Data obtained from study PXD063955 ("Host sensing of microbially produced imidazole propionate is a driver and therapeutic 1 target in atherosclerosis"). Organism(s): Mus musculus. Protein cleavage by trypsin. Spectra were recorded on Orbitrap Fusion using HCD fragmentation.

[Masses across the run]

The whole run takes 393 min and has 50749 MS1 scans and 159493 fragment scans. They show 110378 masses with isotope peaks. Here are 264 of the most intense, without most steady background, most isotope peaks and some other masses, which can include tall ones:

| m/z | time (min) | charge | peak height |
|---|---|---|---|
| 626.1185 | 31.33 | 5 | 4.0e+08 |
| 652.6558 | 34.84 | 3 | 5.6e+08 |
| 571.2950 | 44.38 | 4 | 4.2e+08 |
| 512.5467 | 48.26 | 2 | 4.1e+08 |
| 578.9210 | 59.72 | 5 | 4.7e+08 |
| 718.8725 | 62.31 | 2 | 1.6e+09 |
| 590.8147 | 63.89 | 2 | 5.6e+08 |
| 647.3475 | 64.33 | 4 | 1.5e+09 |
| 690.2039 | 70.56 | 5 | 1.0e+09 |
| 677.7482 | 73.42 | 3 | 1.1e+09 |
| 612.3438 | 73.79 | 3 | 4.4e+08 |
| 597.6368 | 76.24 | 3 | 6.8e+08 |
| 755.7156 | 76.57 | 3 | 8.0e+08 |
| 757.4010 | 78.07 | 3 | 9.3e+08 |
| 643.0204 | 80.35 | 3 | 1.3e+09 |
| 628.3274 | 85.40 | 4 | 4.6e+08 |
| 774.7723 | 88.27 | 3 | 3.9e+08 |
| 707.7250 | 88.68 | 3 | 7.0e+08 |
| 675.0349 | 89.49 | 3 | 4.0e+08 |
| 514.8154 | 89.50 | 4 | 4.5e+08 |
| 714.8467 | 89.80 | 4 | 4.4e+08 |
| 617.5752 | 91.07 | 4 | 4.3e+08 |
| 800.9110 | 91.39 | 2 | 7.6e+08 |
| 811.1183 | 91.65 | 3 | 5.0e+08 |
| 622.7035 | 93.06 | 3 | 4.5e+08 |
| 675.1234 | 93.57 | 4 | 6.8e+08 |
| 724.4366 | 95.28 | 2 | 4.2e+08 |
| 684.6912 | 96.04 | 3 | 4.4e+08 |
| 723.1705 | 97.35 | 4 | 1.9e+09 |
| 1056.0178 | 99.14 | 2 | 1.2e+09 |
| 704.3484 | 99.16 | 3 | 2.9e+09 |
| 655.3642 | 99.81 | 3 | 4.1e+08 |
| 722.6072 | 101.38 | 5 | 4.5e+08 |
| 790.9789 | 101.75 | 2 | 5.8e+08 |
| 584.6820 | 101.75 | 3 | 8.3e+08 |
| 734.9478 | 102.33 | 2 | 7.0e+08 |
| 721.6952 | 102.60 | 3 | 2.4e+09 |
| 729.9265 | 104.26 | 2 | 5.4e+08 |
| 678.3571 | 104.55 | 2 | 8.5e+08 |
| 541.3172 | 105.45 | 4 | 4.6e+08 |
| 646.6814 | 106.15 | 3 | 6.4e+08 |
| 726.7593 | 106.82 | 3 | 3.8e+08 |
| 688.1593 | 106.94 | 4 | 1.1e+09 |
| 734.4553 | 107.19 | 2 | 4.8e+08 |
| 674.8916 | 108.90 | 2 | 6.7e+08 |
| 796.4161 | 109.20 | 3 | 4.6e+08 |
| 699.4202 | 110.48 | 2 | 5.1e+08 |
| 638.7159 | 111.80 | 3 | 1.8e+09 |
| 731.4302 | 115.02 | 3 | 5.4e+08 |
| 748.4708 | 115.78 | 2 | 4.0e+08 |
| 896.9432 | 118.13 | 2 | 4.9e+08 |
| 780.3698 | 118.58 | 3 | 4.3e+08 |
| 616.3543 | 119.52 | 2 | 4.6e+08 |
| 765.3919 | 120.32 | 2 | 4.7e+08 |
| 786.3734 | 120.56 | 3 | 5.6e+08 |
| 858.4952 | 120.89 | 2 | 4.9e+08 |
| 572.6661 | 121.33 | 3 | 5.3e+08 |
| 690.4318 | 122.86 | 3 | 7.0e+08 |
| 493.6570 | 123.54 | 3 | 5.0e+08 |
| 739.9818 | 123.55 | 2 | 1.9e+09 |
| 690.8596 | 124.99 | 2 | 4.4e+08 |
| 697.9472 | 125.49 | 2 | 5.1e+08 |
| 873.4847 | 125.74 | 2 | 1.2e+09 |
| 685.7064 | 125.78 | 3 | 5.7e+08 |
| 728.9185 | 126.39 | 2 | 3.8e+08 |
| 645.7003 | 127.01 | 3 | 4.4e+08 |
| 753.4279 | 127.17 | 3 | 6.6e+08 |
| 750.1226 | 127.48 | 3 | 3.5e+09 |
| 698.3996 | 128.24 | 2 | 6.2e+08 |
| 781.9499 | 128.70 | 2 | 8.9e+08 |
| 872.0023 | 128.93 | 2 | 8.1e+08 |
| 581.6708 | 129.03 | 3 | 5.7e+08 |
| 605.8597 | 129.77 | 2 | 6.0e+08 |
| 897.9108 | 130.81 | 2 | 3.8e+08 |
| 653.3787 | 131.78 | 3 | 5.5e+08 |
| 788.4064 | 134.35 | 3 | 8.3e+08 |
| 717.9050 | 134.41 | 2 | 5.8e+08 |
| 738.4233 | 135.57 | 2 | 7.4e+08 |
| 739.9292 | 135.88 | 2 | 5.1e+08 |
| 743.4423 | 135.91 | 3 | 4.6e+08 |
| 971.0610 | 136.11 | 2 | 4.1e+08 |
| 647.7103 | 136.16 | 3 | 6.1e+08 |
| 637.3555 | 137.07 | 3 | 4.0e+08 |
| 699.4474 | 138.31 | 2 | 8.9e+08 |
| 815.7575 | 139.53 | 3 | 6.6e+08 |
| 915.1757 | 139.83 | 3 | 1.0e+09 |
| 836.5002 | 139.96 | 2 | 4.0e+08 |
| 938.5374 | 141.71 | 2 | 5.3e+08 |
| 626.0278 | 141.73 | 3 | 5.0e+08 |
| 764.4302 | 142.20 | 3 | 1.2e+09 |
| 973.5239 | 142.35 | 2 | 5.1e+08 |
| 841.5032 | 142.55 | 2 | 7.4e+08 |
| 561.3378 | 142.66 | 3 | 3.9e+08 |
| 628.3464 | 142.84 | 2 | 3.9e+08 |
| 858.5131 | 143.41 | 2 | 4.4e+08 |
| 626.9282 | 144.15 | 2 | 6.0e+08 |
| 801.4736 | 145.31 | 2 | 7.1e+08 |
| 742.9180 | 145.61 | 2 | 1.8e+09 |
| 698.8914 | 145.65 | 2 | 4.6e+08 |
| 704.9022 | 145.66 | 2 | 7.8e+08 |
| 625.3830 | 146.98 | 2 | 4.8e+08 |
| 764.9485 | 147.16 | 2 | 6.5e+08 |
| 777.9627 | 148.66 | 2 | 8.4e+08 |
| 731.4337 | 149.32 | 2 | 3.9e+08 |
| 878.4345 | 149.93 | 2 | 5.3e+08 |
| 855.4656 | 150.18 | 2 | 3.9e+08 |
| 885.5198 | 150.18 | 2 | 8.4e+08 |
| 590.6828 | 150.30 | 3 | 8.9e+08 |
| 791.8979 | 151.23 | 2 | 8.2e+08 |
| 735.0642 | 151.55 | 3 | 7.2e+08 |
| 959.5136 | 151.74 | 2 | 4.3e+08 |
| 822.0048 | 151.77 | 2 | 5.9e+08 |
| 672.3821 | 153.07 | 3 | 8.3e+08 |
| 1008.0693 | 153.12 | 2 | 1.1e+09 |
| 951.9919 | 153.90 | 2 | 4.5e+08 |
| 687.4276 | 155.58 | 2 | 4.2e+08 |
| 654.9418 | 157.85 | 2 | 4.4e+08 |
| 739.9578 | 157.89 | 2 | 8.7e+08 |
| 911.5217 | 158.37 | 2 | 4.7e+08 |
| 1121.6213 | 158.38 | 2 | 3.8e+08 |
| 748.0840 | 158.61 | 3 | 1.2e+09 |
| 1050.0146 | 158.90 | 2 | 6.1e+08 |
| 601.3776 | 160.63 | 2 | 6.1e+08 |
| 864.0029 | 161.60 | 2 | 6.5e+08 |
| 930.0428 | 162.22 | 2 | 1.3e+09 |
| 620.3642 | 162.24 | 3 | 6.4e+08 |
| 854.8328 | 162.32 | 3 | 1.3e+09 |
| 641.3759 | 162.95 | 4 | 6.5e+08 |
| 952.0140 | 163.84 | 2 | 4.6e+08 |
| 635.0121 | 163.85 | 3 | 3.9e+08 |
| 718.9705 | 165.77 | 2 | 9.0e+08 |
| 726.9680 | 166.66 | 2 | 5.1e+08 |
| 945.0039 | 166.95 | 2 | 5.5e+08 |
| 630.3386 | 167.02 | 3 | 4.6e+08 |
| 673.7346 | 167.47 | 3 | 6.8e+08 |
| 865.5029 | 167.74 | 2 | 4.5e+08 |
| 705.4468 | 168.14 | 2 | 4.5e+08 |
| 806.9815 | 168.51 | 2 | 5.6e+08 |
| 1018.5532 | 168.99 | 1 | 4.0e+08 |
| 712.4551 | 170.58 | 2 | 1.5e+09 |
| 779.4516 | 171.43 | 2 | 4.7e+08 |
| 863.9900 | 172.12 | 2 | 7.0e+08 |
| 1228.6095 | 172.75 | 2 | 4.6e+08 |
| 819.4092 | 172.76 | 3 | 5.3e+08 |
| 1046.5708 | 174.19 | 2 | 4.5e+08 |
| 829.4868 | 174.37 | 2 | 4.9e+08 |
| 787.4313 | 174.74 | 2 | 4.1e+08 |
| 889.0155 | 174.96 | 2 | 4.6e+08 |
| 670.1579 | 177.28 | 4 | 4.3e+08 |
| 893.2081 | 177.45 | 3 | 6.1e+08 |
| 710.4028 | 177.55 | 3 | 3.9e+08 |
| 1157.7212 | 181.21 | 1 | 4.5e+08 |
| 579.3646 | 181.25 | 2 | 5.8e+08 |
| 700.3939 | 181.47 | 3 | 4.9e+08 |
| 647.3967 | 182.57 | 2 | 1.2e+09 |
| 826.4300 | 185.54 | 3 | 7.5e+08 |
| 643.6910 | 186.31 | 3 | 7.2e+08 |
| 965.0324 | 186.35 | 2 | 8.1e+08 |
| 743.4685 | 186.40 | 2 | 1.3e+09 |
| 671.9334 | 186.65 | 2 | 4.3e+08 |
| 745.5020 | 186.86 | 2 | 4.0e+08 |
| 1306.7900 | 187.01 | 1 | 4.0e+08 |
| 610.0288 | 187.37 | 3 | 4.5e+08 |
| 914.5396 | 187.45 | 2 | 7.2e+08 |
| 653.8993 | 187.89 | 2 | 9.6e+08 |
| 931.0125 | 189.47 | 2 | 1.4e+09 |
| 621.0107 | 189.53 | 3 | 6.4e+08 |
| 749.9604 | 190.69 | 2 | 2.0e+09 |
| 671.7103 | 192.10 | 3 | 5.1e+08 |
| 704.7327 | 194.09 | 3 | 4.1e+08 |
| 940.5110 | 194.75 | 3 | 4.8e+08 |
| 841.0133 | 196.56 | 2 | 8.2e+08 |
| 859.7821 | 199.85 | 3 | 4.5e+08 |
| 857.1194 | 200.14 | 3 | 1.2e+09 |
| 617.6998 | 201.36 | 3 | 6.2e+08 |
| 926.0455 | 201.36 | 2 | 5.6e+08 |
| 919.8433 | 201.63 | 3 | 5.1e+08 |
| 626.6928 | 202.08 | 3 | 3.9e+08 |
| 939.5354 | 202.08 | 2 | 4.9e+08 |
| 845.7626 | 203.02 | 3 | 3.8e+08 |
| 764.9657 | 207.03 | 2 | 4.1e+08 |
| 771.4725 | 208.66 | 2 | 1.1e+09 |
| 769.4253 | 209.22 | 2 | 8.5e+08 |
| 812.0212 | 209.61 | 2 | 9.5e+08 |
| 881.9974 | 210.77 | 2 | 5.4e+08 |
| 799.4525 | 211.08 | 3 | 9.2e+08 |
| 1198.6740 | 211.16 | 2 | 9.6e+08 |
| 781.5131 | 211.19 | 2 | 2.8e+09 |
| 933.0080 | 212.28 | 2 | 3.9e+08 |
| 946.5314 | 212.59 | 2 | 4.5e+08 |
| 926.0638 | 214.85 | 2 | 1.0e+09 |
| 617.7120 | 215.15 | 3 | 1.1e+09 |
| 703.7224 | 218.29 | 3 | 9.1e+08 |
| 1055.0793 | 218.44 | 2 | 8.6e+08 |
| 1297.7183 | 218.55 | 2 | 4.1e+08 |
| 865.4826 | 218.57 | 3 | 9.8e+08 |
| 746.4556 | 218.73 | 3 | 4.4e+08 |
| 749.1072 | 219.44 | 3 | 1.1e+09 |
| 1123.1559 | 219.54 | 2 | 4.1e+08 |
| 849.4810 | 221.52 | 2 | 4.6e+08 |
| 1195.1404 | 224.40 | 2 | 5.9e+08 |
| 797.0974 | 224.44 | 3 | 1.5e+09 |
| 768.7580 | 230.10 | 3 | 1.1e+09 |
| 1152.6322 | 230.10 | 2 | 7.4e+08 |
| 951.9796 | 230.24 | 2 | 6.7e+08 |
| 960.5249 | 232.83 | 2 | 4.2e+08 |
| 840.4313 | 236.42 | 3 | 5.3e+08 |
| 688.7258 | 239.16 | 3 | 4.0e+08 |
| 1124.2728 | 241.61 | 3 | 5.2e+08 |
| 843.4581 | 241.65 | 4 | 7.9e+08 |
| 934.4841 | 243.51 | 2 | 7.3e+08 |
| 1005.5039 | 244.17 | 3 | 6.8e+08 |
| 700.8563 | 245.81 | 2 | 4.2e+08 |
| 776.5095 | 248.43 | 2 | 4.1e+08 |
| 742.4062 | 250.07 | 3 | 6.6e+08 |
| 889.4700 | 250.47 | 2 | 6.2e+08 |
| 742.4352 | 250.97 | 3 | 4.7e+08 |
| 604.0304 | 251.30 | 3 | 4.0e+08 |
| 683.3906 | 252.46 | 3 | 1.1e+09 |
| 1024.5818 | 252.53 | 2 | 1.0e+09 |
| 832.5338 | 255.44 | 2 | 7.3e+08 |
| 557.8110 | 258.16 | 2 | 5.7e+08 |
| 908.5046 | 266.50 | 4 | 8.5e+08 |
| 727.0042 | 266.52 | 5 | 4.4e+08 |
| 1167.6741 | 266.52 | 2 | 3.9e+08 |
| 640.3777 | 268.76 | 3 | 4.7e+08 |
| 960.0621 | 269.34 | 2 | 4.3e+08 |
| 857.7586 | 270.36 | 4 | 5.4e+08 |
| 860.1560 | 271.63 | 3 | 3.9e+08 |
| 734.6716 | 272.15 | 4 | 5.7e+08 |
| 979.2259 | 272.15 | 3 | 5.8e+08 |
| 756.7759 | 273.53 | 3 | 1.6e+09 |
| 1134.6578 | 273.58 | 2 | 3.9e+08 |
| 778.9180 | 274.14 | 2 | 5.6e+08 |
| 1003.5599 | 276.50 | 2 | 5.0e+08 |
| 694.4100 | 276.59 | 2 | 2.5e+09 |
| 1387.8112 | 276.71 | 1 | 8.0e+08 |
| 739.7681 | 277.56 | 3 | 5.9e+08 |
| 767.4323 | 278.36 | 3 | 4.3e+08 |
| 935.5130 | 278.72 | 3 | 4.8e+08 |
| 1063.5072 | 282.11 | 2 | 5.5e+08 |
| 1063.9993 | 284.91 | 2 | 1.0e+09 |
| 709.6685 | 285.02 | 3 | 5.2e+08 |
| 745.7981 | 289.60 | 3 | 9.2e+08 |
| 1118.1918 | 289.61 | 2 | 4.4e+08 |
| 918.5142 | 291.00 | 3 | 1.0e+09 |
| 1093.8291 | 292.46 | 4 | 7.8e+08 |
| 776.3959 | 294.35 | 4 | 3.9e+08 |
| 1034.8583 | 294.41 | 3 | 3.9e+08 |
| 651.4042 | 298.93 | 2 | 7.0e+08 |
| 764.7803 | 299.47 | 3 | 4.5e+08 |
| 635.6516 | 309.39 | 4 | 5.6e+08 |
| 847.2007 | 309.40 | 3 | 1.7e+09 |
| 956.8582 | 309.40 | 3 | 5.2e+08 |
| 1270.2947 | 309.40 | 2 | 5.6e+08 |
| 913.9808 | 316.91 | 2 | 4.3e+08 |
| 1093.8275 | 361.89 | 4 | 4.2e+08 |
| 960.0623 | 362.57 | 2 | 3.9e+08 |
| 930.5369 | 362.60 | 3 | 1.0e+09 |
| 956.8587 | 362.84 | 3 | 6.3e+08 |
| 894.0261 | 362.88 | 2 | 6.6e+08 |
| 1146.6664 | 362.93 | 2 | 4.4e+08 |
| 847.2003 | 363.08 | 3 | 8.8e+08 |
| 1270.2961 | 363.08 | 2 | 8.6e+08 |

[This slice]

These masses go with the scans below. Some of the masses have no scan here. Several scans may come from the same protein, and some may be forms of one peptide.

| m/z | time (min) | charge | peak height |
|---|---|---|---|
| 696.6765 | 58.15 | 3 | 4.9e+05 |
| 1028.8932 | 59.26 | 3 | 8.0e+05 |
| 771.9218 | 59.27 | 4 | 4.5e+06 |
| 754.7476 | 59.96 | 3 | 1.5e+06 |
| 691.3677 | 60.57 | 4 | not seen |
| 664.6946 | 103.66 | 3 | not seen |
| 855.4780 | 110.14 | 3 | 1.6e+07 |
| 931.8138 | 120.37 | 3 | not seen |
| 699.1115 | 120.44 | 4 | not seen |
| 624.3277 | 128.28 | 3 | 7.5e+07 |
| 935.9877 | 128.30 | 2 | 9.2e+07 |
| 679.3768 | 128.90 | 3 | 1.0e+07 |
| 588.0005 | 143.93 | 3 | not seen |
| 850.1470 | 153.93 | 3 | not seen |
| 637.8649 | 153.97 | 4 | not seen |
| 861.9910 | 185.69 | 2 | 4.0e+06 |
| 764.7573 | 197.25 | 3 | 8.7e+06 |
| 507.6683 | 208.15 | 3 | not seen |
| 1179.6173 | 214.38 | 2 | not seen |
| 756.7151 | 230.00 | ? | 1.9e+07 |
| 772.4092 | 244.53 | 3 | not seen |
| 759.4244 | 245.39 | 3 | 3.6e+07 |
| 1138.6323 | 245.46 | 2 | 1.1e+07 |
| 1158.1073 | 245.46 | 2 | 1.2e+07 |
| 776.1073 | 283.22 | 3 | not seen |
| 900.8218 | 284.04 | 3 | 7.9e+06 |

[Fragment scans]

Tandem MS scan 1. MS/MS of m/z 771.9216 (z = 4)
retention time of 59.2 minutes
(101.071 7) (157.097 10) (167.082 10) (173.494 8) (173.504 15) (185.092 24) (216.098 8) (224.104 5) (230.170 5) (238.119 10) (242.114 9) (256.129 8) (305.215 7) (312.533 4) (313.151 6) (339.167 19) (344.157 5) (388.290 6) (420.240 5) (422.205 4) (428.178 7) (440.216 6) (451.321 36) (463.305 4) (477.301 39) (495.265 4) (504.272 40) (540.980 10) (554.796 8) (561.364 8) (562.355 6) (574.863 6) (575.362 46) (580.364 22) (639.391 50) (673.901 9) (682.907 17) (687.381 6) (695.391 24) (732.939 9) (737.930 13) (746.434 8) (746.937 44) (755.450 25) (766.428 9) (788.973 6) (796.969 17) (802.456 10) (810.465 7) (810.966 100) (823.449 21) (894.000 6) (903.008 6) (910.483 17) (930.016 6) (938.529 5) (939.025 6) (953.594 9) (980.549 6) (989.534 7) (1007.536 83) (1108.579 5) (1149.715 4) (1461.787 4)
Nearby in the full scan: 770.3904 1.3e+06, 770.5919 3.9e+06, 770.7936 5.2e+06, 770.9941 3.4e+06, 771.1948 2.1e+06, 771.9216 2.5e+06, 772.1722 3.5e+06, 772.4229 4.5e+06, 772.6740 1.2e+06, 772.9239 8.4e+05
Sequences that fit: {"(+304.21)-DK(+304.21)TPVQSQQPSATTPSGADEK(+304.21)": "99%"}
From: 26S proteasome non-ATPase regulatory subunit 2 (Psmd2, Q8VDM4)
Interpreted peaks: 810.966 b(9) 2+, 1007.536 y(7), 639.391 b(6) 2+, 575.362 b(5) 2+, 746.937 b(8) 2+, 504.272 y(7) 2+, 477.301 b(3) 2+, 451.321 y(1), 185.092 int(PS), 695.391 y(3), 580.364 y(2), 823.449 y(5), 910.483 y(6), 682.907 b(7) 2+, 737.930 b(8)-H2O 2+, 802.456 b(9)-NH3 2+, 238.119 int(PSA-H2O), 167.082 int(PS-H2O), 157.097 int(PS-CO), 673.901 b(7)-H2O 2+, 242.114 int(PSG), 766.428 y(4), 953.594 b(3), 256.129 int(PSA), 554.796 y(8) 2+, 216.098 int(QS), 305.215 cleaved tag, 989.534 y(7)-H2O, 428.178 int(PSGAD), 101.071 imm Q, 939.025 b(12) 2+ M+1, 903.008 b(11) 2+, 313.151 int(QPS), 930.016 b(12)-NH3 2+, 562.355 y(2)-H2O, 894.000 b(11)-H2O 2+, 420.240 b(1), 224.104 int(PSG-H2O), 344.157 int(QSQ), 1108.579 y(8), 938.529 b(12) 2+, 495.265 y(7)-H2O 2+, 1149.715 b(5)

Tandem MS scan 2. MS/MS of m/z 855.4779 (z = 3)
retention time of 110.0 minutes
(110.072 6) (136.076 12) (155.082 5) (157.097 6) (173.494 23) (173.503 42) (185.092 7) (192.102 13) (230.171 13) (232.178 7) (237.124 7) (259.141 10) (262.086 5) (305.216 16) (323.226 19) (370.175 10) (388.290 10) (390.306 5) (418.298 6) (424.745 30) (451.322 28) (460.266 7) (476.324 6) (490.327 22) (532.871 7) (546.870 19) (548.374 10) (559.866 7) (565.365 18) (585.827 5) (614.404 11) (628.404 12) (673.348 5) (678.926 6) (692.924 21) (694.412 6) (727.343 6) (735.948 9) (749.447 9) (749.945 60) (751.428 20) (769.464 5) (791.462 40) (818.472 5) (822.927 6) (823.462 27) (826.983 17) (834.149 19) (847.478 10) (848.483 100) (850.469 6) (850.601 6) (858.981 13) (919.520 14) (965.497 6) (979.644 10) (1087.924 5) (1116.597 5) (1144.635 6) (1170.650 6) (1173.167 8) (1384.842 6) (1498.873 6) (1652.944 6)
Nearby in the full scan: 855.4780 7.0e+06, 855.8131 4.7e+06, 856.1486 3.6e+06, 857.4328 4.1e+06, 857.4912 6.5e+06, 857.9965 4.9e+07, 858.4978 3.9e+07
Sequences that fit: {"(+304.21)-LK(+304.21)EIYENM(+15.99)APGENK(+304.21)": "99%"}
From: 26S proteasome non-ATPase regulatory subunit 2 (Psmd2, Q8VDM4)
Interpreted peaks: 848.483 y(5), 749.945 b(7) 2+, 424.745 y(5) 2+, 451.322 y(1), 823.462 b(8) 2+, 490.327 b(3) 2+, 692.924 b(6) 2+, 751.428 y(4), 834.149 parent-CH4SO 3+, 546.870 b(4) 2+, 565.365 y(2), 305.216 cleaved tag, 919.520 y(6), 858.981 b(9) 2+, 628.404 b(5) 2+, 136.076 imm Y, 979.644 b(3), 460.266 y(6) 2+, 418.298 b(1), 1384.842 b(6), 1498.873 b(7), 694.412 y(3), 850.469 b(9)-NH3 2+, 850.601 b(2), 1116.597 y(8)-CH4SO, 262.086 int(NM(+15.99)), 155.082 int(PG), 390.306 a(1)

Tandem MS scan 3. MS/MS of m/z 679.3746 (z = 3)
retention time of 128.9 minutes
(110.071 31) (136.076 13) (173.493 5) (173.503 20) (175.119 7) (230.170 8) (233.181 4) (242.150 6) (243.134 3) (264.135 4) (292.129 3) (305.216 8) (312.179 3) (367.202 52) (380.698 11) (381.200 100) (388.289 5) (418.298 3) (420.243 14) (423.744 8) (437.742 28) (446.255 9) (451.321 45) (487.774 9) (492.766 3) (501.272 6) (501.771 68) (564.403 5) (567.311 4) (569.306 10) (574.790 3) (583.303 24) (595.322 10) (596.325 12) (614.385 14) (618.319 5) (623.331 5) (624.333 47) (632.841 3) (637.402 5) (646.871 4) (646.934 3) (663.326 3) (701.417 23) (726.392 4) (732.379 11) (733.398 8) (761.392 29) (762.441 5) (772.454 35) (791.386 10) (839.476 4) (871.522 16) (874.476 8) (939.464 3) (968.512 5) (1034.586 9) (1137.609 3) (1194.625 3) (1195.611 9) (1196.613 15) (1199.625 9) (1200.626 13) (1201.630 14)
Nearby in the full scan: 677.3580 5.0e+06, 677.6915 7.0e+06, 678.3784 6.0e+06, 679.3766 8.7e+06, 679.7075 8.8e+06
Sequences that fit: {"(+304.21)-DFGHIQYVASYK(+304.21)": "99%"}
From: Lactadherin (Mfge8, P21956)
Interpreted peaks: 381.200 b(4) 2+, 501.771 b(6) 2+, 624.333 b(3), 451.321 y(1), 772.454 y(4), 110.071 imm H, 761.392 b(4), 437.742 b(5) 2+, 583.303 b(7) 2+, 701.417 y(3), 871.522 y(5), 420.243 b(1), 614.385 y(2), 136.076 imm Y, 1034.586 y(6), 733.398 a(4), 874.476 b(5), 305.216 cleaved tag, 242.150 int(IQ), 264.135 int(QY-CO), 567.311 b(2), 574.790 b(7)-NH3 2+, 632.841 b(8) 2+, 492.766 b(6)-H2O 2+, 292.129 int(QY)

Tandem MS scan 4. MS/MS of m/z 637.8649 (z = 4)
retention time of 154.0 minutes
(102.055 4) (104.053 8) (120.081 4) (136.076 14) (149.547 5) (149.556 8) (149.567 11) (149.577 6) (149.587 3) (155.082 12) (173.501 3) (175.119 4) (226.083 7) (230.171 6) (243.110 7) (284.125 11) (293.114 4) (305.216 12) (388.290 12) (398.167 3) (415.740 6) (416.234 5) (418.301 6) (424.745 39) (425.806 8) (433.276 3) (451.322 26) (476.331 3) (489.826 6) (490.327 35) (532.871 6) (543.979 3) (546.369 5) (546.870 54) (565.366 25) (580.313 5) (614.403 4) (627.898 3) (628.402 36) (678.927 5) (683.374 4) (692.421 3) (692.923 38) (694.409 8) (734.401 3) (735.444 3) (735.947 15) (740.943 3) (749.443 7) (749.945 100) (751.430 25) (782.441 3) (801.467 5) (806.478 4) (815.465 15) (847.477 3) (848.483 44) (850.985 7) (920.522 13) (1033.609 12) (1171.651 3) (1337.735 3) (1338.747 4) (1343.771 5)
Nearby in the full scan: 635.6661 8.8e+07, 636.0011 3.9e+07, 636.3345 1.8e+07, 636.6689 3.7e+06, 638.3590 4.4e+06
Compared with scan 2, the neutral mass is about 15.98 Da lighter. Recurring here: that scan's b(6) 2+, b(7) 2+, y(1), y(2), y(3), y(4), y(5) and y(5) 2+. Moved by the same mass, divided by the ion's charge: scan 2's b(8) 2+ to 815.465, b(9) 2+ to 850.985.
Sequences that fit: {"(+304.21)-LK(+304.21)EIYENMAPGENK(+304.21)": "99%"}
From: 26S proteasome non-ATPase regulatory subunit 2 (Psmd2, Q8VDM4)
Interpreted peaks: 749.945 b(7) 2+, 546.870 b(4) 2+, 848.483 y(5), 424.745 y(5) 2+, 692.923 b(6) 2+, 628.402 b(5) 2+, 490.327 b(3) 2+, 451.322 y(1), 751.430 y(4), 565.366 y(2), 815.465 b(8) 2+, 136.076 imm Y, 155.082 int(PG), 305.216 cleaved tag, 284.125 int(PGE), 104.053 imm M, 425.806 b(2) 2+, 694.409 y(3), 850.985 b(9) 2+, 418.301 b(1), 415.740 y(5)-H2O 2+, 416.234 y(5)-NH3 2+, 293.114 int(YE), 102.055 imm E, 398.167 int(PGEN), 740.943 b(7)-H2O 2+, 734.401 y(4)-NH3

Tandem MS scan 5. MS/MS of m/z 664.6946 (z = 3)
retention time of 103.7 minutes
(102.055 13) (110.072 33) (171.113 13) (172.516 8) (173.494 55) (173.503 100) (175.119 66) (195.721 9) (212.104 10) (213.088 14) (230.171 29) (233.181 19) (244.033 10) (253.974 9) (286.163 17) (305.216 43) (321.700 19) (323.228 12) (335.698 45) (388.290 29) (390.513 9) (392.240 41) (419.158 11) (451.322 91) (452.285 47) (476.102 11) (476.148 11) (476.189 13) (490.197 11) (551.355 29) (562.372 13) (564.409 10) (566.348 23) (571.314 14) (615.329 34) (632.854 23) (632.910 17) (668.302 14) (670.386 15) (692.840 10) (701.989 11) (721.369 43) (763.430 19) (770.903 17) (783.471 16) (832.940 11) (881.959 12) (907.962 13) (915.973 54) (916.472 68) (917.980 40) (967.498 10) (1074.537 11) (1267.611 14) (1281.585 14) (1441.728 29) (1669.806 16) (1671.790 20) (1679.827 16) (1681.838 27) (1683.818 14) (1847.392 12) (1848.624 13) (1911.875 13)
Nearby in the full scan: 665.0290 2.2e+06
Sequences that fit: {"(+304.21)-FVPDK(+304.21)EFSGSDR": "90%"}
From: SNW domain-containing protein 1 (Snw1, Q9CSN1)
Interpreted peaks: 175.119 y(1), 452.285 b(1), 721.369 y(10) 2+, 305.216 cleaved tag, 615.329 y(8) 2+, 551.355 b(2), 1441.728 y(10), 763.430 b(4), 770.903 y(11) 2+, 668.302 y(6), 102.055 imm E

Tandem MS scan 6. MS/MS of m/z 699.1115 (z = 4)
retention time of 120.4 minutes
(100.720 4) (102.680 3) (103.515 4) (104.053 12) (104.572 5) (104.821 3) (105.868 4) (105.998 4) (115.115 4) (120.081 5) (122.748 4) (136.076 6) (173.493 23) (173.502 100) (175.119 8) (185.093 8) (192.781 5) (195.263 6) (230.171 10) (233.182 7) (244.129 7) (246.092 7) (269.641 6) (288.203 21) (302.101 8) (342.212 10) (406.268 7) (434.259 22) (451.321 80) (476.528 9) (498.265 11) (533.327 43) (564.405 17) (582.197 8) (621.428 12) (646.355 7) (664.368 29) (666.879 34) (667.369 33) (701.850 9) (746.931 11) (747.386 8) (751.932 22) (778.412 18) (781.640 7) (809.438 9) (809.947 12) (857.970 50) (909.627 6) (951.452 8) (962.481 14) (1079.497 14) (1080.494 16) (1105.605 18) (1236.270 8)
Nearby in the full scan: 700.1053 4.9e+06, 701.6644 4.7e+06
Sequences that fit: {"(+304.21)-EVMNADDPDLQRPDEEAIK(+304.21)": "99%"}
From: SNW domain-containing protein 1 (Snw1, Q9CSN1)
Interpreted peaks: 451.321 y(1), 857.970 y(12) 2+, 533.327 b(2), 664.368 b(3), 434.259 b(1), 751.932 y(10) 2+, 778.412 b(4), 1105.605 y(7), 564.405 y(2), 1080.494 b(7) M+1, 1079.497 b(7), 809.947 y(11) 2+ M+1, 104.053 imm M, 809.438 y(11) 2+, 302.101 int(ADD), 646.355 b(3)-H2O, 406.268 a(1), 246.092 int(MN)

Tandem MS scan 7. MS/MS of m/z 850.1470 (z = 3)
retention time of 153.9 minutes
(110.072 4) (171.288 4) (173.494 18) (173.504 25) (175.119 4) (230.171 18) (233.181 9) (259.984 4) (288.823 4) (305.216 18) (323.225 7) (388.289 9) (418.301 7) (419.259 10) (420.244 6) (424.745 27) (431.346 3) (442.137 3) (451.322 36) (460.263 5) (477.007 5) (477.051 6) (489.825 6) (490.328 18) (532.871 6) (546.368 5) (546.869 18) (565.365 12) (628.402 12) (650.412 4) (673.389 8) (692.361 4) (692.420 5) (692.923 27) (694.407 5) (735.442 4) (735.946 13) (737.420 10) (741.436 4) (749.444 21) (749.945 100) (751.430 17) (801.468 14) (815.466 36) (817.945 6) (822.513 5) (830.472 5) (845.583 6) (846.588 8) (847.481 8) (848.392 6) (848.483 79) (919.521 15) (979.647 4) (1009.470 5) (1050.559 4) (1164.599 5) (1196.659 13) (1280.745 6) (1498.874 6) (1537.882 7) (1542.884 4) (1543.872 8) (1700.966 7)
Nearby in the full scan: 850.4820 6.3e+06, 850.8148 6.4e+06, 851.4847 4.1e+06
Same neutral mass as scan 4, at another charge and at about the same time. Recurring here: scan 4's b(7) 2+, b(8) 2+, y(1), y(2), y(3), y(4), y(5) and y(5) 2+.
Sequences that fit: {"(+304.21)-LK(+304.21)EIYENMAPGENK(+304.21)": "99%"}
From: 26S proteasome non-ATPase regulatory subunit 2 (Psmd2, Q8VDM4)
Interpreted peaks: 749.945 b(7) 2+, 848.483 y(5), 815.466 b(8) 2+, 451.322 y(1), 424.745 y(5) 2+, 692.923 b(6) 2+, 305.216 cleaved tag, 490.328 b(3) 2+, 546.869 b(4) 2+, 751.430 y(4), 919.521 y(6), 628.402 b(5) 2+, 565.365 y(2), 1700.966 b(9), 418.301 b(1), 1498.874 b(7), 830.472 y(5)-H2O, 694.407 y(3), 1164.599 y(8), 460.263 y(6) 2+, 741.436 b(7)-NH3 2+, 979.647 b(3), 1050.559 y(7)

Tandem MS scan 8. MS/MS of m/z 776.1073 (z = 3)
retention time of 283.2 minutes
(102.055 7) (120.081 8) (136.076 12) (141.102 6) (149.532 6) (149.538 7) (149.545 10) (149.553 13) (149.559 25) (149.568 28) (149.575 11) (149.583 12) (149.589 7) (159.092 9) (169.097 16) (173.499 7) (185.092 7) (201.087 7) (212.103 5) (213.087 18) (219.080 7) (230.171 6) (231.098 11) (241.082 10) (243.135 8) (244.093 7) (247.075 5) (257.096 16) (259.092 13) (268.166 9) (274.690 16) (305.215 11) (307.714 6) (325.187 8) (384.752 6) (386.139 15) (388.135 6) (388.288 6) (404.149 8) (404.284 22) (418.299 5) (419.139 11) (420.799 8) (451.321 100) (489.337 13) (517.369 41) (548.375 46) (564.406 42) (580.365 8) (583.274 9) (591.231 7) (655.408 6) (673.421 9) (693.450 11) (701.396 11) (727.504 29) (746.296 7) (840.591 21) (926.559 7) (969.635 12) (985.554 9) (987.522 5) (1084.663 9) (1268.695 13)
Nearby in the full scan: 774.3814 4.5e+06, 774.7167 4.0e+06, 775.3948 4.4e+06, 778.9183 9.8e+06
Sequences that fit: {"(+304.21)-VLPLLEDQEEEYLK(+304.21)": "98%"}
From: Condensin-2 complex subunit G2 (Ncapg2, Q6DFV1)
Interpreted peaks: 451.321 y(1), 564.406 y(2), 517.369 b(2), 727.504 b(4), 404.284 b(1), 840.591 b(5), 136.076 imm Y, 969.635 b(6), 305.215 cleaved tag, 985.554 y(5), 1084.663 b(7), 102.055 imm E, 388.135 int(EEE)

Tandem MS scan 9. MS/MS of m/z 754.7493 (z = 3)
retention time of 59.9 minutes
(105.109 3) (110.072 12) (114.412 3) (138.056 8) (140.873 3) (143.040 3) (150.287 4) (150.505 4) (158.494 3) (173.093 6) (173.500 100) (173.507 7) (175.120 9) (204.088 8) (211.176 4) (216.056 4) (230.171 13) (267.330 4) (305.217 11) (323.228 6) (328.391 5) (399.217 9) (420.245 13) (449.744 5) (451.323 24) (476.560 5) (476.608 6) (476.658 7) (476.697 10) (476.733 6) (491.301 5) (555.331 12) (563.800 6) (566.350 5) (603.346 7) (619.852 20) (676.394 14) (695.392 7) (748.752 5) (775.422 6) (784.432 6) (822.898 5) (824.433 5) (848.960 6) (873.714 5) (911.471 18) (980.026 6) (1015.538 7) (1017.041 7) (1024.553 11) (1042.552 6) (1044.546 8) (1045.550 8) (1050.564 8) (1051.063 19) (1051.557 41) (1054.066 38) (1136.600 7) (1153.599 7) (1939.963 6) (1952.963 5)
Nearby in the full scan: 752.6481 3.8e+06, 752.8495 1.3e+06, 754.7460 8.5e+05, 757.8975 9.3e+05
Sequences that fit: {"(+304.21)-DK(+304.21)EQELSEEDK(+304.21)": "99%"}
From: 26S proteasome non-ATPase regulatory subunit 2 (Psmd2, Q8VDM4)
Interpreted peaks: 451.323 y(1), 619.852 b(5) 2+, 911.471 y(5), 676.394 b(6) 2+, 420.245 b(1), 555.331 b(4) 2+, 305.217 cleaved tag, 1024.553 y(6), 1153.599 y(7), 695.392 y(3), 784.432 b(8) 2+, 775.422 b(8)-H2O 2+, 848.960 b(9) 2+, 824.433 y(4), 491.301 b(3) 2+, 748.752 parent-H2O 3+, 566.350 y(2)

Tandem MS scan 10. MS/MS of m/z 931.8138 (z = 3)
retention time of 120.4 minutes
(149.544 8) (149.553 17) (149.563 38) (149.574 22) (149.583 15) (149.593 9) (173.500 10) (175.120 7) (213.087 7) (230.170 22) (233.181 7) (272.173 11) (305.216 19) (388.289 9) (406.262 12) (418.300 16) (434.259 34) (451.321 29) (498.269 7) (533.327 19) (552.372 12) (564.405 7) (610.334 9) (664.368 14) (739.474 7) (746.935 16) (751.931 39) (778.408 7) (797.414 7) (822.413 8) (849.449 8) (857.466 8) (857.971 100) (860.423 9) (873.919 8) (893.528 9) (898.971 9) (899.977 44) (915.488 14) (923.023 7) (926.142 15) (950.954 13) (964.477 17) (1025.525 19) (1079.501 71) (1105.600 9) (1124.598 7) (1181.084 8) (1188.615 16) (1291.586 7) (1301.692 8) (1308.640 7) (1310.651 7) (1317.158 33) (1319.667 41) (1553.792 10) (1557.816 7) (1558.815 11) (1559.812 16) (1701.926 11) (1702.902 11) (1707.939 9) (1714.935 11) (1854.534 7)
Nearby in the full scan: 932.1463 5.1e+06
The same neutral mass as scan 6, in a different charge state and at about the same time. Shared peaks include that scan's b(3), b(4), b(7), y(1), y(2), y(7), y(10) 2+ and y(12) 2+.
Sequences that fit: {"(+304.21)-EVMNADDPDLQRPDEEAIK(+304.21)": "99%"}
From: SNW domain-containing protein 1 (Snw1, Q9CSN1)
Interpreted peaks: 857.971 y(12) 2+, 1079.501 b(7), 751.931 y(10) 2+, 434.259 b(1), 451.321 y(1), 305.216 cleaved tag, 533.327 b(2), 964.477 b(6), 926.142 parent-NH3 3+, 915.488 y(13) 2+, 664.368 b(3), 950.954 b(14) 2+, 406.262 a(1), 1714.935 y(12), 610.334 int(PDLQR), 1105.600 y(7), 893.528 y(5), 849.449 b(5), 1291.586 b(9), 564.405 y(2), 213.087 int(DP), 778.408 b(4)

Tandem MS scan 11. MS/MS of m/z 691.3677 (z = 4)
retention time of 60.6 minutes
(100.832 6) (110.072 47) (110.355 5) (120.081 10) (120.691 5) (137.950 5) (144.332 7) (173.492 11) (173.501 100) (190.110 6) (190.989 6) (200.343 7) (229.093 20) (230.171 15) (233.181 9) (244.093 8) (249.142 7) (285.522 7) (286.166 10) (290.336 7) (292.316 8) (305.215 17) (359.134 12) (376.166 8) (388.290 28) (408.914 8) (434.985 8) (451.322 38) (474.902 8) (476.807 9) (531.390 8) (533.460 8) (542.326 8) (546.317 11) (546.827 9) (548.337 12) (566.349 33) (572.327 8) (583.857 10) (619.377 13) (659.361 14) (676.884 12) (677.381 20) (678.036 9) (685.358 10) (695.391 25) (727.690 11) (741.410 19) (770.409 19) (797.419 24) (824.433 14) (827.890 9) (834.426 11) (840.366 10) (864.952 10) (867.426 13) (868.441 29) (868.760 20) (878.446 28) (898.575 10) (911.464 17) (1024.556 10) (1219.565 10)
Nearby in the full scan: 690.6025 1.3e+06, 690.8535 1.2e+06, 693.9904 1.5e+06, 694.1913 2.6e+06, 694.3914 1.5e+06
Compared with scan 9, this peptide measures about 500.22 Da heavier. Recurring here: that scan's y(1), y(2), y(3), y(4), y(5) and y(6). Moved by the same mass, divided by the ion's charge: scan 9's b(3) 2+ to 741.410 (b(8) 2+ here).
Sequences that fit: {"DAGEK(+304.21)DK(+304.21)EQELSEEDK(+304.21)": "99%"}
From: 26S proteasome non-ATPase regulatory subunit 2 (Psmd2, Q8VDM4)
Interpreted peaks: 451.322 y(1), 566.349 y(2), 695.391 y(3), 677.381 y(3)-H2O, 741.410 b(8) 2+, 911.464 y(5), 305.215 cleaved tag, 824.433 y(4), 619.377 int(GEK(+304.21)), 548.337 y(2)-H2O, 676.884 b(7) 2+, 1024.556 y(6), 244.093 b(3)

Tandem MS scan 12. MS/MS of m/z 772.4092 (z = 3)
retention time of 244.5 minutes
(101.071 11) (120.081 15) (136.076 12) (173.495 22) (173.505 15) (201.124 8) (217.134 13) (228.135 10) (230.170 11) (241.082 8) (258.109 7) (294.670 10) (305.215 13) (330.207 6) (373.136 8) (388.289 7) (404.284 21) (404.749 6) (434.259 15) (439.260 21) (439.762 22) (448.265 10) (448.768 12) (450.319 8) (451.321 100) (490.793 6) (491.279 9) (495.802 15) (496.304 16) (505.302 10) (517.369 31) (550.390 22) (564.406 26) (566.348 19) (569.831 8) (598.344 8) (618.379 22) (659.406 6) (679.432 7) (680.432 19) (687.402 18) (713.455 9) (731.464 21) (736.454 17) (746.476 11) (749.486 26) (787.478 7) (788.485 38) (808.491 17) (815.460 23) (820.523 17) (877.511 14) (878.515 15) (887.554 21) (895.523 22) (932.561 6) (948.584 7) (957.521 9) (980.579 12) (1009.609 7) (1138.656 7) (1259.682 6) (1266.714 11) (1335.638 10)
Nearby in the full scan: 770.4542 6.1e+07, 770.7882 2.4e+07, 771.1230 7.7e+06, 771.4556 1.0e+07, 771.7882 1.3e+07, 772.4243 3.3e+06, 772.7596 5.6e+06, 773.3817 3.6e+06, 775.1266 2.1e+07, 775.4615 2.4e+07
Sequences that fit: {"(+304.21)-EGPVQFEEDPFGLDK(+304.21)": "99%"}
From: SNW domain-containing protein 1 (Snw1, Q9CSN1)
Interpreted peaks: 451.321 y(1), 815.460 b(5), 566.348 y(2), 687.402 b(4), 736.454 y(4), 120.081 imm F, 434.259 b(1), 305.215 cleaved tag, 980.579 y(6), 101.071 imm Q, 1335.638 b(9), 491.279 b(2), 679.432 y(3), 490.793 y(6) 2+, 659.406 a(4)

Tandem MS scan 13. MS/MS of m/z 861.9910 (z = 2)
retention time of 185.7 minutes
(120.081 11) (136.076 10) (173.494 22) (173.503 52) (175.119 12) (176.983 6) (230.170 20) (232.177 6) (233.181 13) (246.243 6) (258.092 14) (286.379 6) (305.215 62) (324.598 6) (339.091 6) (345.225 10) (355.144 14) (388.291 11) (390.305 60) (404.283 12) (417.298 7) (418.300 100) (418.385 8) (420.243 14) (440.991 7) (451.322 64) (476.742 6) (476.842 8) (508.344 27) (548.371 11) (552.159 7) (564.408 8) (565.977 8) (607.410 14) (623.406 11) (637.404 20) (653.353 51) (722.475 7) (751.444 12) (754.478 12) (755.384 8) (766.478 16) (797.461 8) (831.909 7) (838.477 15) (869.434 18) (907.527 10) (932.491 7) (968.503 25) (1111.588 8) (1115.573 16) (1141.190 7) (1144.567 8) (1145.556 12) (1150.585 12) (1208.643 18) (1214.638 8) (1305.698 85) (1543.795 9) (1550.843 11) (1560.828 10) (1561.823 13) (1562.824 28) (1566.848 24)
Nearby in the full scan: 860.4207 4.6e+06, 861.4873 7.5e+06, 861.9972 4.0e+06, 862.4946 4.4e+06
Sequences that fit: {"(+304.21)-IPPC(+57.02)ISNWK(+304.21)": "90%"}
From: SNW domain-containing protein 1 (Snw1, Q9CSN1)
Interpreted peaks: 418.300 b(1), 1305.698 y(8), 451.322 y(1), 305.215 cleaved tag, 390.305 a(1), 653.353 y(8) 2+, 637.404 y(2), 1208.643 y(7), 838.477 y(4), 355.144 int(PPC(+57.02)), 751.444 y(3), 1111.588 y(6)
Probable co-eluting peptide: (+304.21)-DSTFNVFVGK(+304.21) (2+), giving 508.344 y(2), 607.410 y(3), 754.478 y(4), 869.434 b(5), 968.503 b(6), 1115.573 b(7), 1214.638 b(8)

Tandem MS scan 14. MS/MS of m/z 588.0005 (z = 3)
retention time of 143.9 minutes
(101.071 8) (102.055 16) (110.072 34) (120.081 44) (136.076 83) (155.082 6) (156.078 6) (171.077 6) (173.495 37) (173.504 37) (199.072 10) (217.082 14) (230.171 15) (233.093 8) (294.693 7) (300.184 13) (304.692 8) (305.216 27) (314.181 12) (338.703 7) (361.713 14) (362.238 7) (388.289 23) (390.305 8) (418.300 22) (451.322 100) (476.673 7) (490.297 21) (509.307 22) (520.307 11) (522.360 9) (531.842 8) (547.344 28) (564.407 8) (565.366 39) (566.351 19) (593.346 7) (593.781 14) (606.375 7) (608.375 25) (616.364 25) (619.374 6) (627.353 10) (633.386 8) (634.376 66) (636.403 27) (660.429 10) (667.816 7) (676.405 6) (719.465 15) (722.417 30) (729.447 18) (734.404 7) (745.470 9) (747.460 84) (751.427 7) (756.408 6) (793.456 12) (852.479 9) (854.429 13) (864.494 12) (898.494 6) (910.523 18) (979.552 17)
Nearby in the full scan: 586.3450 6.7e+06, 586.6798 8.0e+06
Sequences that fit: {"(+304.21)-GFVNAAFGQDK(+304.21)": "99%"}
From: 26S proteasome non-ATPase regulatory subunit 2 (Psmd2, Q8VDM4)
Interpreted peaks: 451.322 y(1), 120.081 imm F, 722.417 b(4), 305.216 cleaved tag, 608.375 b(3), 509.307 b(2), 566.351 y(2), 864.494 b(6), 793.456 b(5), 101.071 imm Q, 338.703 y(3)-H2O 2+, 751.427 y(4), 362.238 b(1), 734.404 y(4)-NH3, 898.494 y(5)

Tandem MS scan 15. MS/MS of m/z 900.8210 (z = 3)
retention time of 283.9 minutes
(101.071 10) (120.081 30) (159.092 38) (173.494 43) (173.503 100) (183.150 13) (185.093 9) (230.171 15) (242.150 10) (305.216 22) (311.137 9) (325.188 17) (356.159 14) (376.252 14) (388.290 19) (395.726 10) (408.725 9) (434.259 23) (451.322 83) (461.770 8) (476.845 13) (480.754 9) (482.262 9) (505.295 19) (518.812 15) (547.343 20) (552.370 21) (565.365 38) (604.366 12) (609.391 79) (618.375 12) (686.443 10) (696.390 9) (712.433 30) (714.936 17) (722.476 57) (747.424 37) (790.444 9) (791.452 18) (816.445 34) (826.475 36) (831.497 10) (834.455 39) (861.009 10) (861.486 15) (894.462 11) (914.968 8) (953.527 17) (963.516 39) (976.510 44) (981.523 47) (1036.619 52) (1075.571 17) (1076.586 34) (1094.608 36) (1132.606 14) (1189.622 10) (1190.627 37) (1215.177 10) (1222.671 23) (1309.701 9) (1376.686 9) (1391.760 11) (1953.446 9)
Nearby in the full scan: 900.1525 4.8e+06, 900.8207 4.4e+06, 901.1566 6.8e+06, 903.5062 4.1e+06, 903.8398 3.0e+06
Sequences that fit: {"(+304.21)-AELESFLQSPSGNPLNFNK(+304.21)": "99%"}
From: Condensin-2 complex subunit G2 (Ncapg2, Q6DFV1)
Interpreted peaks: 451.322 y(1), 1036.619 y(6), 981.523 b(6), 963.516 b(6)-H2O, 834.455 b(5), 565.365 y(2), 747.424 b(4), 826.475 y(4), 1094.608 b(7), 816.445 b(5)-H2O, 712.433 y(3), 120.081 imm F, 1222.671 b(8), 305.216 cleaved tag, 505.295 b(2), 953.527 a(6), 325.188 int(NPL), 518.812 y(6) 2+, 356.159 int(PSGN), 376.252 b(1), 618.375 b(3), 1391.760 y(10), 242.150 int(LQ), 101.071 imm Q, 1309.701 b(9), 696.390 y(10) 2+, 185.093 int(SP), 461.770 y(5)-NH3 2+
Probable co-eluting peptide: (+304.21)-EIGWADVGGWTGQGGSILGTK(+304.21) (3+), giving 547.343 b(2), 552.370 y(2), 604.366 b(3), 609.391 y(3), 722.476 y(4), 790.444 b(4), 861.486 b(5), 976.510 b(6), 1075.571 b(7), 1132.606 b(8), 1189.622 b(9)

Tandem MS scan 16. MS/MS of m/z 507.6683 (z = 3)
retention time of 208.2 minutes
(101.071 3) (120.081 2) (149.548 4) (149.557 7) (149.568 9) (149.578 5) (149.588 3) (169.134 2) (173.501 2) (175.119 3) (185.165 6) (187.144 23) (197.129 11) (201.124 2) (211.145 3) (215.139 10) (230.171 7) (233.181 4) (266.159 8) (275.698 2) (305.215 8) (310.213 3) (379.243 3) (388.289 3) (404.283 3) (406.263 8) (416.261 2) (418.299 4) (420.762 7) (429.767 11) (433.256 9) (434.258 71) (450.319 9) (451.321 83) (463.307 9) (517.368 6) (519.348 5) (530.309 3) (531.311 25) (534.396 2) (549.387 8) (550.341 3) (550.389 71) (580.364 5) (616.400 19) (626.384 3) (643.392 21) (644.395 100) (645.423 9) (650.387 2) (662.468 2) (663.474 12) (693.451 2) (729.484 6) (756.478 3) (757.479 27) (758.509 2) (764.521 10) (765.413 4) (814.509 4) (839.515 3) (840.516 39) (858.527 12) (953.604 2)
Sequences that fit: {"(+304.21)-EPLLTLVK(+304.21)": "99%"}
From: 26S proteasome non-ATPase regulatory subunit 2 (Psmd2, Q8VDM4)
Interpreted peaks: 644.395 b(3), 451.321 y(1), 550.389 y(2), 434.258 b(1), 840.516 b(5)-H2O, 757.479 b(4), 531.311 b(2), 187.144 int(LT-CO), 616.400 a(3), 663.474 y(3), 858.527 b(5), 197.129 int(LT-H2O), 215.139 int(LT), 764.521 y(4), 305.215 cleaved tag, 406.263 a(1), 729.484 a(4), 626.384 b(3)-H2O, 211.145 int(PL), 953.604 b(6)-H2O, 275.698 y(2) 2+

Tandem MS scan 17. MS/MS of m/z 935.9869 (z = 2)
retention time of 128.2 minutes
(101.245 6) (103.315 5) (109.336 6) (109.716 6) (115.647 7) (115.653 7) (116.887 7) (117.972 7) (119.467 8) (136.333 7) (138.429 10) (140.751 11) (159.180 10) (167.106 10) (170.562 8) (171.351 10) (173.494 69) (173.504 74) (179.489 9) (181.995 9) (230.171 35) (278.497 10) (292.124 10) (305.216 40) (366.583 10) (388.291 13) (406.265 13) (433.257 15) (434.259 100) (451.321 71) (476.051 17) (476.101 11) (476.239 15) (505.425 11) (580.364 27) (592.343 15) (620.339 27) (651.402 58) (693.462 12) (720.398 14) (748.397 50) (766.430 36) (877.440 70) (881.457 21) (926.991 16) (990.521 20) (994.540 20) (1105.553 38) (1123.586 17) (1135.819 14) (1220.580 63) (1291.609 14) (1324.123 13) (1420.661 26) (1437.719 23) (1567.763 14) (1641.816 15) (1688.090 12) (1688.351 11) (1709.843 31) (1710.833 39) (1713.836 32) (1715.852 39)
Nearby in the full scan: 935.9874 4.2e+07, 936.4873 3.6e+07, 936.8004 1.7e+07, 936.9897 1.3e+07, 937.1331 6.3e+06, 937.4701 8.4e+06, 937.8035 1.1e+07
Sequences that fit: {"(+304.21)-EWQELDDAEK(+304.21)": "99%"}
From: 26S proteasome non-ATPase regulatory subunit 2 (Psmd2, Q8VDM4)
Interpreted peaks: 434.259 b(1), 451.321 y(1), 877.440 b(4), 1220.580 b(7), 651.402 y(3), 748.397 b(3), 305.216 cleaved tag, 1105.553 b(6), 766.430 y(4), 580.364 y(2), 620.339 b(2), 1420.661 b(9), 1437.719 y(9), 881.457 y(5), 994.540 y(6), 990.521 b(5), 1123.586 y(7), 926.991 parent-H2O 2+, 592.343 a(2), 1291.609 b(8), 720.398 a(3), 406.265 a(1)

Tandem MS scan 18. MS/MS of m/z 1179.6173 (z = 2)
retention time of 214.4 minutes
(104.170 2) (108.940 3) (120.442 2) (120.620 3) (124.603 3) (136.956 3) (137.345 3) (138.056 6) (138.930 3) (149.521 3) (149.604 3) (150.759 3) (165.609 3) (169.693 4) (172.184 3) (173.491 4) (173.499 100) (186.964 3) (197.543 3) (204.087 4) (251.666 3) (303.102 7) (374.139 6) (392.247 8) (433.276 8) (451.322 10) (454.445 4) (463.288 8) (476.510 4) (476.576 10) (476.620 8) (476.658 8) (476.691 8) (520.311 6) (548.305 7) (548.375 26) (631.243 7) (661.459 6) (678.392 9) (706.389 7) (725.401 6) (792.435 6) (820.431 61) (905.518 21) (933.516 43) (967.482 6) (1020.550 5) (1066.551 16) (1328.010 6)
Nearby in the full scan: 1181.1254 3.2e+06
Sequences that fit: {"(+42.01)-MEAQELGSPTPTYHLLPK(+304.21)": "90%"}
From: Y+L amino acid transporter 2 (Slc7a6, Q8BGK6)
Interpreted peaks: 548.375 y(2), 451.322 y(1), 631.243 b(5), 303.102 b(2), 374.139 b(3), 661.459 y(3)

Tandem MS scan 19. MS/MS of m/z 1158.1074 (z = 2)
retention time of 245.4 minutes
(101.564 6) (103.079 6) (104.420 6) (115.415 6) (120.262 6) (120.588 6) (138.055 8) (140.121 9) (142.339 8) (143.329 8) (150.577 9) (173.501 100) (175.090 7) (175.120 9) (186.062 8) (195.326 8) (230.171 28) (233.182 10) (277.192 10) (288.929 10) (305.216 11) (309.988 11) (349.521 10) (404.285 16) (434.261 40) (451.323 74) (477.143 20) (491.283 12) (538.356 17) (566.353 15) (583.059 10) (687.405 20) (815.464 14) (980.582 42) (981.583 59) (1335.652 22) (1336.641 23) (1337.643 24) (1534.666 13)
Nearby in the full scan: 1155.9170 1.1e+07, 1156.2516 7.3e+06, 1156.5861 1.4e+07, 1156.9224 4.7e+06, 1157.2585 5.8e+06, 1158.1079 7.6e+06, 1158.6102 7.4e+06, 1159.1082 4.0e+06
The same neutral mass as scan 12, in a different charge state. The peaks in common include that scan's b(1), b(2), b(4), b(5), b(9), y(1), y(2) and y(6).
Sequences that fit: {"(+304.21)-EGPVQFEEDPFGLDK(+304.21)": "99%"}
From: SNW domain-containing protein 1 (Snw1, Q9CSN1)
Interpreted peaks: 451.323 y(1), 980.582 y(6), 434.261 b(1), 1335.652 b(9), 687.405 b(4), 566.353 y(2), 815.464 b(5), 491.283 b(2), 305.216 cleaved tag

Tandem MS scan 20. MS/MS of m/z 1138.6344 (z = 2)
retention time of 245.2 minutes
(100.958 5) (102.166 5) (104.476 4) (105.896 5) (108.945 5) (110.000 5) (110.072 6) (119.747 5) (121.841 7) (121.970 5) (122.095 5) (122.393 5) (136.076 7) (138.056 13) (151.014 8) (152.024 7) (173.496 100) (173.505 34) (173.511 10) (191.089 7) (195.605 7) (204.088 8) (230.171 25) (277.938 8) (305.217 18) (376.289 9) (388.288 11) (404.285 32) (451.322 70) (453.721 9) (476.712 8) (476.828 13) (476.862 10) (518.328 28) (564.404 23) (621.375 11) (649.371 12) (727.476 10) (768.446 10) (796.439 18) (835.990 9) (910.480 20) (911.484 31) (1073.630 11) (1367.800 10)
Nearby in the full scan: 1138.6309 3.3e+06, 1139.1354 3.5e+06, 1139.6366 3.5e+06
Sequences that fit: {"(+304.21)-VNMFNPTLEAQYIK(+304.21)": "99%"}
From: Lactadherin (Mfge8, P21956)
Interpreted peaks: 451.322 y(1), 404.285 b(1), 518.328 b(2), 564.404 y(2), 910.480 b(5), 796.439 b(4), 305.217 cleaved tag, 649.371 b(3), 621.375 a(3), 727.476 y(3), 768.446 a(4), 376.289 a(1), 136.076 imm Y

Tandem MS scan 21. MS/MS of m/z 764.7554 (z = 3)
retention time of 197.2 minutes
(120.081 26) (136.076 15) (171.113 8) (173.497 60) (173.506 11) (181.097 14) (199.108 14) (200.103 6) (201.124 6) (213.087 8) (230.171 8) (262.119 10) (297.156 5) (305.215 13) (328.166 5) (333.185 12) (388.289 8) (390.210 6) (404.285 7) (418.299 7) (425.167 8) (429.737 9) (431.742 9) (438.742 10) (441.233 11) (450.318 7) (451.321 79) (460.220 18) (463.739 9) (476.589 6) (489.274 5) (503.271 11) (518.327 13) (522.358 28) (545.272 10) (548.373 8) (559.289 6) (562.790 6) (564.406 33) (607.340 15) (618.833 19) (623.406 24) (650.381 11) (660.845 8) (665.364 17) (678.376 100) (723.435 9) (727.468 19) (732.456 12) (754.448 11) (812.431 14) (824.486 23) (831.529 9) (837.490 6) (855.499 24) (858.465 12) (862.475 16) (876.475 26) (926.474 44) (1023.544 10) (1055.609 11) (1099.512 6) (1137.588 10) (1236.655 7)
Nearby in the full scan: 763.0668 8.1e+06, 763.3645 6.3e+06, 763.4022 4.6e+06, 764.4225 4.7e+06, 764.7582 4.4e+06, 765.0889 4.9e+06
Against scan 20, this peptide measures about 15.99 Da heavier. Shared peaks include that scan's b(1), b(2), y(1), y(2) and y(3). Moved by the same mass: that scan's b(3) to 665.364, b(4) to 812.431, b(5) to 926.474.
Sequences that fit: {"(+304.21)-VNM(+15.99)FNPTLEAQYIK(+304.21)": "99%"}
From: Lactadherin (Mfge8, P21956)
Interpreted peaks: 451.321 y(1), 926.474 b(5), 564.406 y(2), 120.081 imm F, 727.468 y(3), 460.220 int(FNPT), 665.364 b(3), 862.475 b(5)-CH4SO, 136.076 imm Y, 812.431 b(4), 305.215 cleaved tag, 518.327 b(2), 1055.609 y(6), 441.233 int(PTLE), 404.285 b(1)
Probable co-eluting peptide: (+304.21)-STGGAPTFNVTVTMTAK(+304.21) (3+), giving 522.358 y(2), 607.340 b(4), 623.406 y(3), 678.376 b(5), 754.448 y(4), 855.499 y(5), 876.475 b(7), 1023.544 b(8), 1137.588 b(9), 1236.655 b(10)

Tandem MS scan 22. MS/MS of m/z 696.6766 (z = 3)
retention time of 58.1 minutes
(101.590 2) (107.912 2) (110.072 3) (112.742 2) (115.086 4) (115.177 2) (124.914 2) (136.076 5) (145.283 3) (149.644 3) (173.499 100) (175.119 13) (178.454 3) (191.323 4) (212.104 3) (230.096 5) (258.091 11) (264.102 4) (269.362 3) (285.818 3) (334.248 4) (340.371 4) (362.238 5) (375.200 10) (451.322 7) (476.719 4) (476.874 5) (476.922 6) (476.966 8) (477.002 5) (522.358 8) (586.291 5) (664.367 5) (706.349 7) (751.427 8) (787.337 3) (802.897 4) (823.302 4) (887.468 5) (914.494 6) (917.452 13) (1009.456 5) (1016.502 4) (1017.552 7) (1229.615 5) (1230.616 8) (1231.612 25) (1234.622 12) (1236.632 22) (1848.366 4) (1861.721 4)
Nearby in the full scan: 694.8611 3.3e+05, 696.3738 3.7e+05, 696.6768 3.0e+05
Sequences that fit: {"(+304.21)-GPC(+57.02)SPNPC(+57.02)YNDAK(+304.21)": "99%"}
From: Lactadherin (Mfge8, P21956)
Interpreted peaks: 917.452 b(6), 751.427 y(4), 522.358 y(2), 706.349 b(4), 451.322 y(1), 914.494 y(5), 362.238 b(1), 586.291 y(7) 2+, 136.076 imm Y

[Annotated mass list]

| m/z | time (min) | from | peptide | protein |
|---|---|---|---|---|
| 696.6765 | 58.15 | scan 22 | (+304.21)-GPC(+57.02)SPNPC(+57.02)YNDAK(+304.21) | Mfge8 |
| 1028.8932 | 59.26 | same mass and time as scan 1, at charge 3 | (+304.21)-DK(+304.21)TPVQSQQPSATTPSGADEK(+304.21) | Psmd2 |
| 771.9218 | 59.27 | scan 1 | (+304.21)-DK(+304.21)TPVQSQQPSATTPSGADEK(+304.21) | Psmd2 |
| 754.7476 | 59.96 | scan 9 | (+304.21)-DK(+304.21)EQELSEEDK(+304.21) | Psmd2 |
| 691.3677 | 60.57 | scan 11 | DAGEK(+304.21)DK(+304.21)EQELSEEDK(+304.21) | Psmd2 |
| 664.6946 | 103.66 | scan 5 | (+304.21)-FVPDK(+304.21)EFSGSDR | Snw1 |
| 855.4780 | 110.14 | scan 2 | (+304.21)-LK(+304.21)EIYENM(+15.99)APGENK(+304.21) | Psmd2 |
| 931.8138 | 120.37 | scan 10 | (+304.21)-EVMNADDPDLQRPDEEAIK(+304.21) | Snw1 |
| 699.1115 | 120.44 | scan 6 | (+304.21)-EVMNADDPDLQRPDEEAIK(+304.21) | Snw1 |
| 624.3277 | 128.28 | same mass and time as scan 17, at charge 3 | (+304.21)-EWQELDDAEK(+304.21) | Psmd2 |
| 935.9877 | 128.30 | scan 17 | (+304.21)-EWQELDDAEK(+304.21) | Psmd2 |
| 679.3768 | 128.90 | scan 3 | (+304.21)-DFGHIQYVASYK(+304.21) | Mfge8 |
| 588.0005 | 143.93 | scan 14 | (+304.21)-GFVNAAFGQDK(+304.21) | Psmd2 |
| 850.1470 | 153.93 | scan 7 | (+304.21)-LK(+304.21)EIYENMAPGENK(+304.21) | Psmd2 |
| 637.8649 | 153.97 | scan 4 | (+304.21)-LK(+304.21)EIYENMAPGENK(+304.21) | Psmd2 |
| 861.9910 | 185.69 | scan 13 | (+304.21)-IPPC(+57.02)ISNWK(+304.21) | Snw1 |
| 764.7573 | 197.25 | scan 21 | (+304.21)-VNM(+15.99)FNPTLEAQYIK(+304.21) | Mfge8 |
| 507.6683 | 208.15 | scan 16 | (+304.21)-EPLLTLVK(+304.21) | Psmd2 |
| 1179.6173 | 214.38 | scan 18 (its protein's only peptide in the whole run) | (+42.01)-MEAQELGSPTPTYHLLPK(+304.21) | Slc7a6 (rests on one peptide) |
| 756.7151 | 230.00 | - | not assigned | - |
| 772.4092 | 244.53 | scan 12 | (+304.21)-EGPVQFEEDPFGLDK(+304.21) | Snw1 |
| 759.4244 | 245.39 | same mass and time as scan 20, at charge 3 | (+304.21)-VNMFNPTLEAQYIK(+304.21) | Mfge8 |
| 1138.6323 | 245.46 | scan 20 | (+304.21)-VNMFNPTLEAQYIK(+304.21) | Mfge8 |
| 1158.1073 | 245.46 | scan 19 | (+304.21)-EGPVQFEEDPFGLDK(+304.21) | Snw1 |
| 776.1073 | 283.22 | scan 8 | (+304.21)-VLPLLEDQEEEYLK(+304.21) | Ncapg2 |
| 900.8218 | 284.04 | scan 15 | (+304.21)-AELESFLQSPSGNPLNFNK(+304.21) | Ncapg2 |

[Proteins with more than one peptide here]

- Scans 1, 2, 4, 7, 9, 11, 14, 16 and 17: 7 peptides of 26S proteasome non-ATPase regulatory subunit 2 (Psmd2, Q8VDM4). These scans cover residues 7-27, 35-50, 106-119, 169-178, 182-189 and 379-389 of its 908 residues.
- Scans 3, 20, 21 and 22: 3 peptides of Lactadherin (Mfge8, P21956). These scans cover residues 66-78, 271-284 and 387-398 of its 463 residues.
- Scans 5, 6, 10, 12, 13 and 19: 4 peptides of SNW domain-containing protein 1 (Snw1, Q9CSN1). These scans cover residues 123-141, 247-255, 472-483 and 489-503 of its 536 residues.
- Scans 8 and 15: 2 peptides of Condensin-2 complex subunit G2 (Ncapg2, Q6DFV1). These scans cover residues 792-810 and 853-866 of its 1138 residues.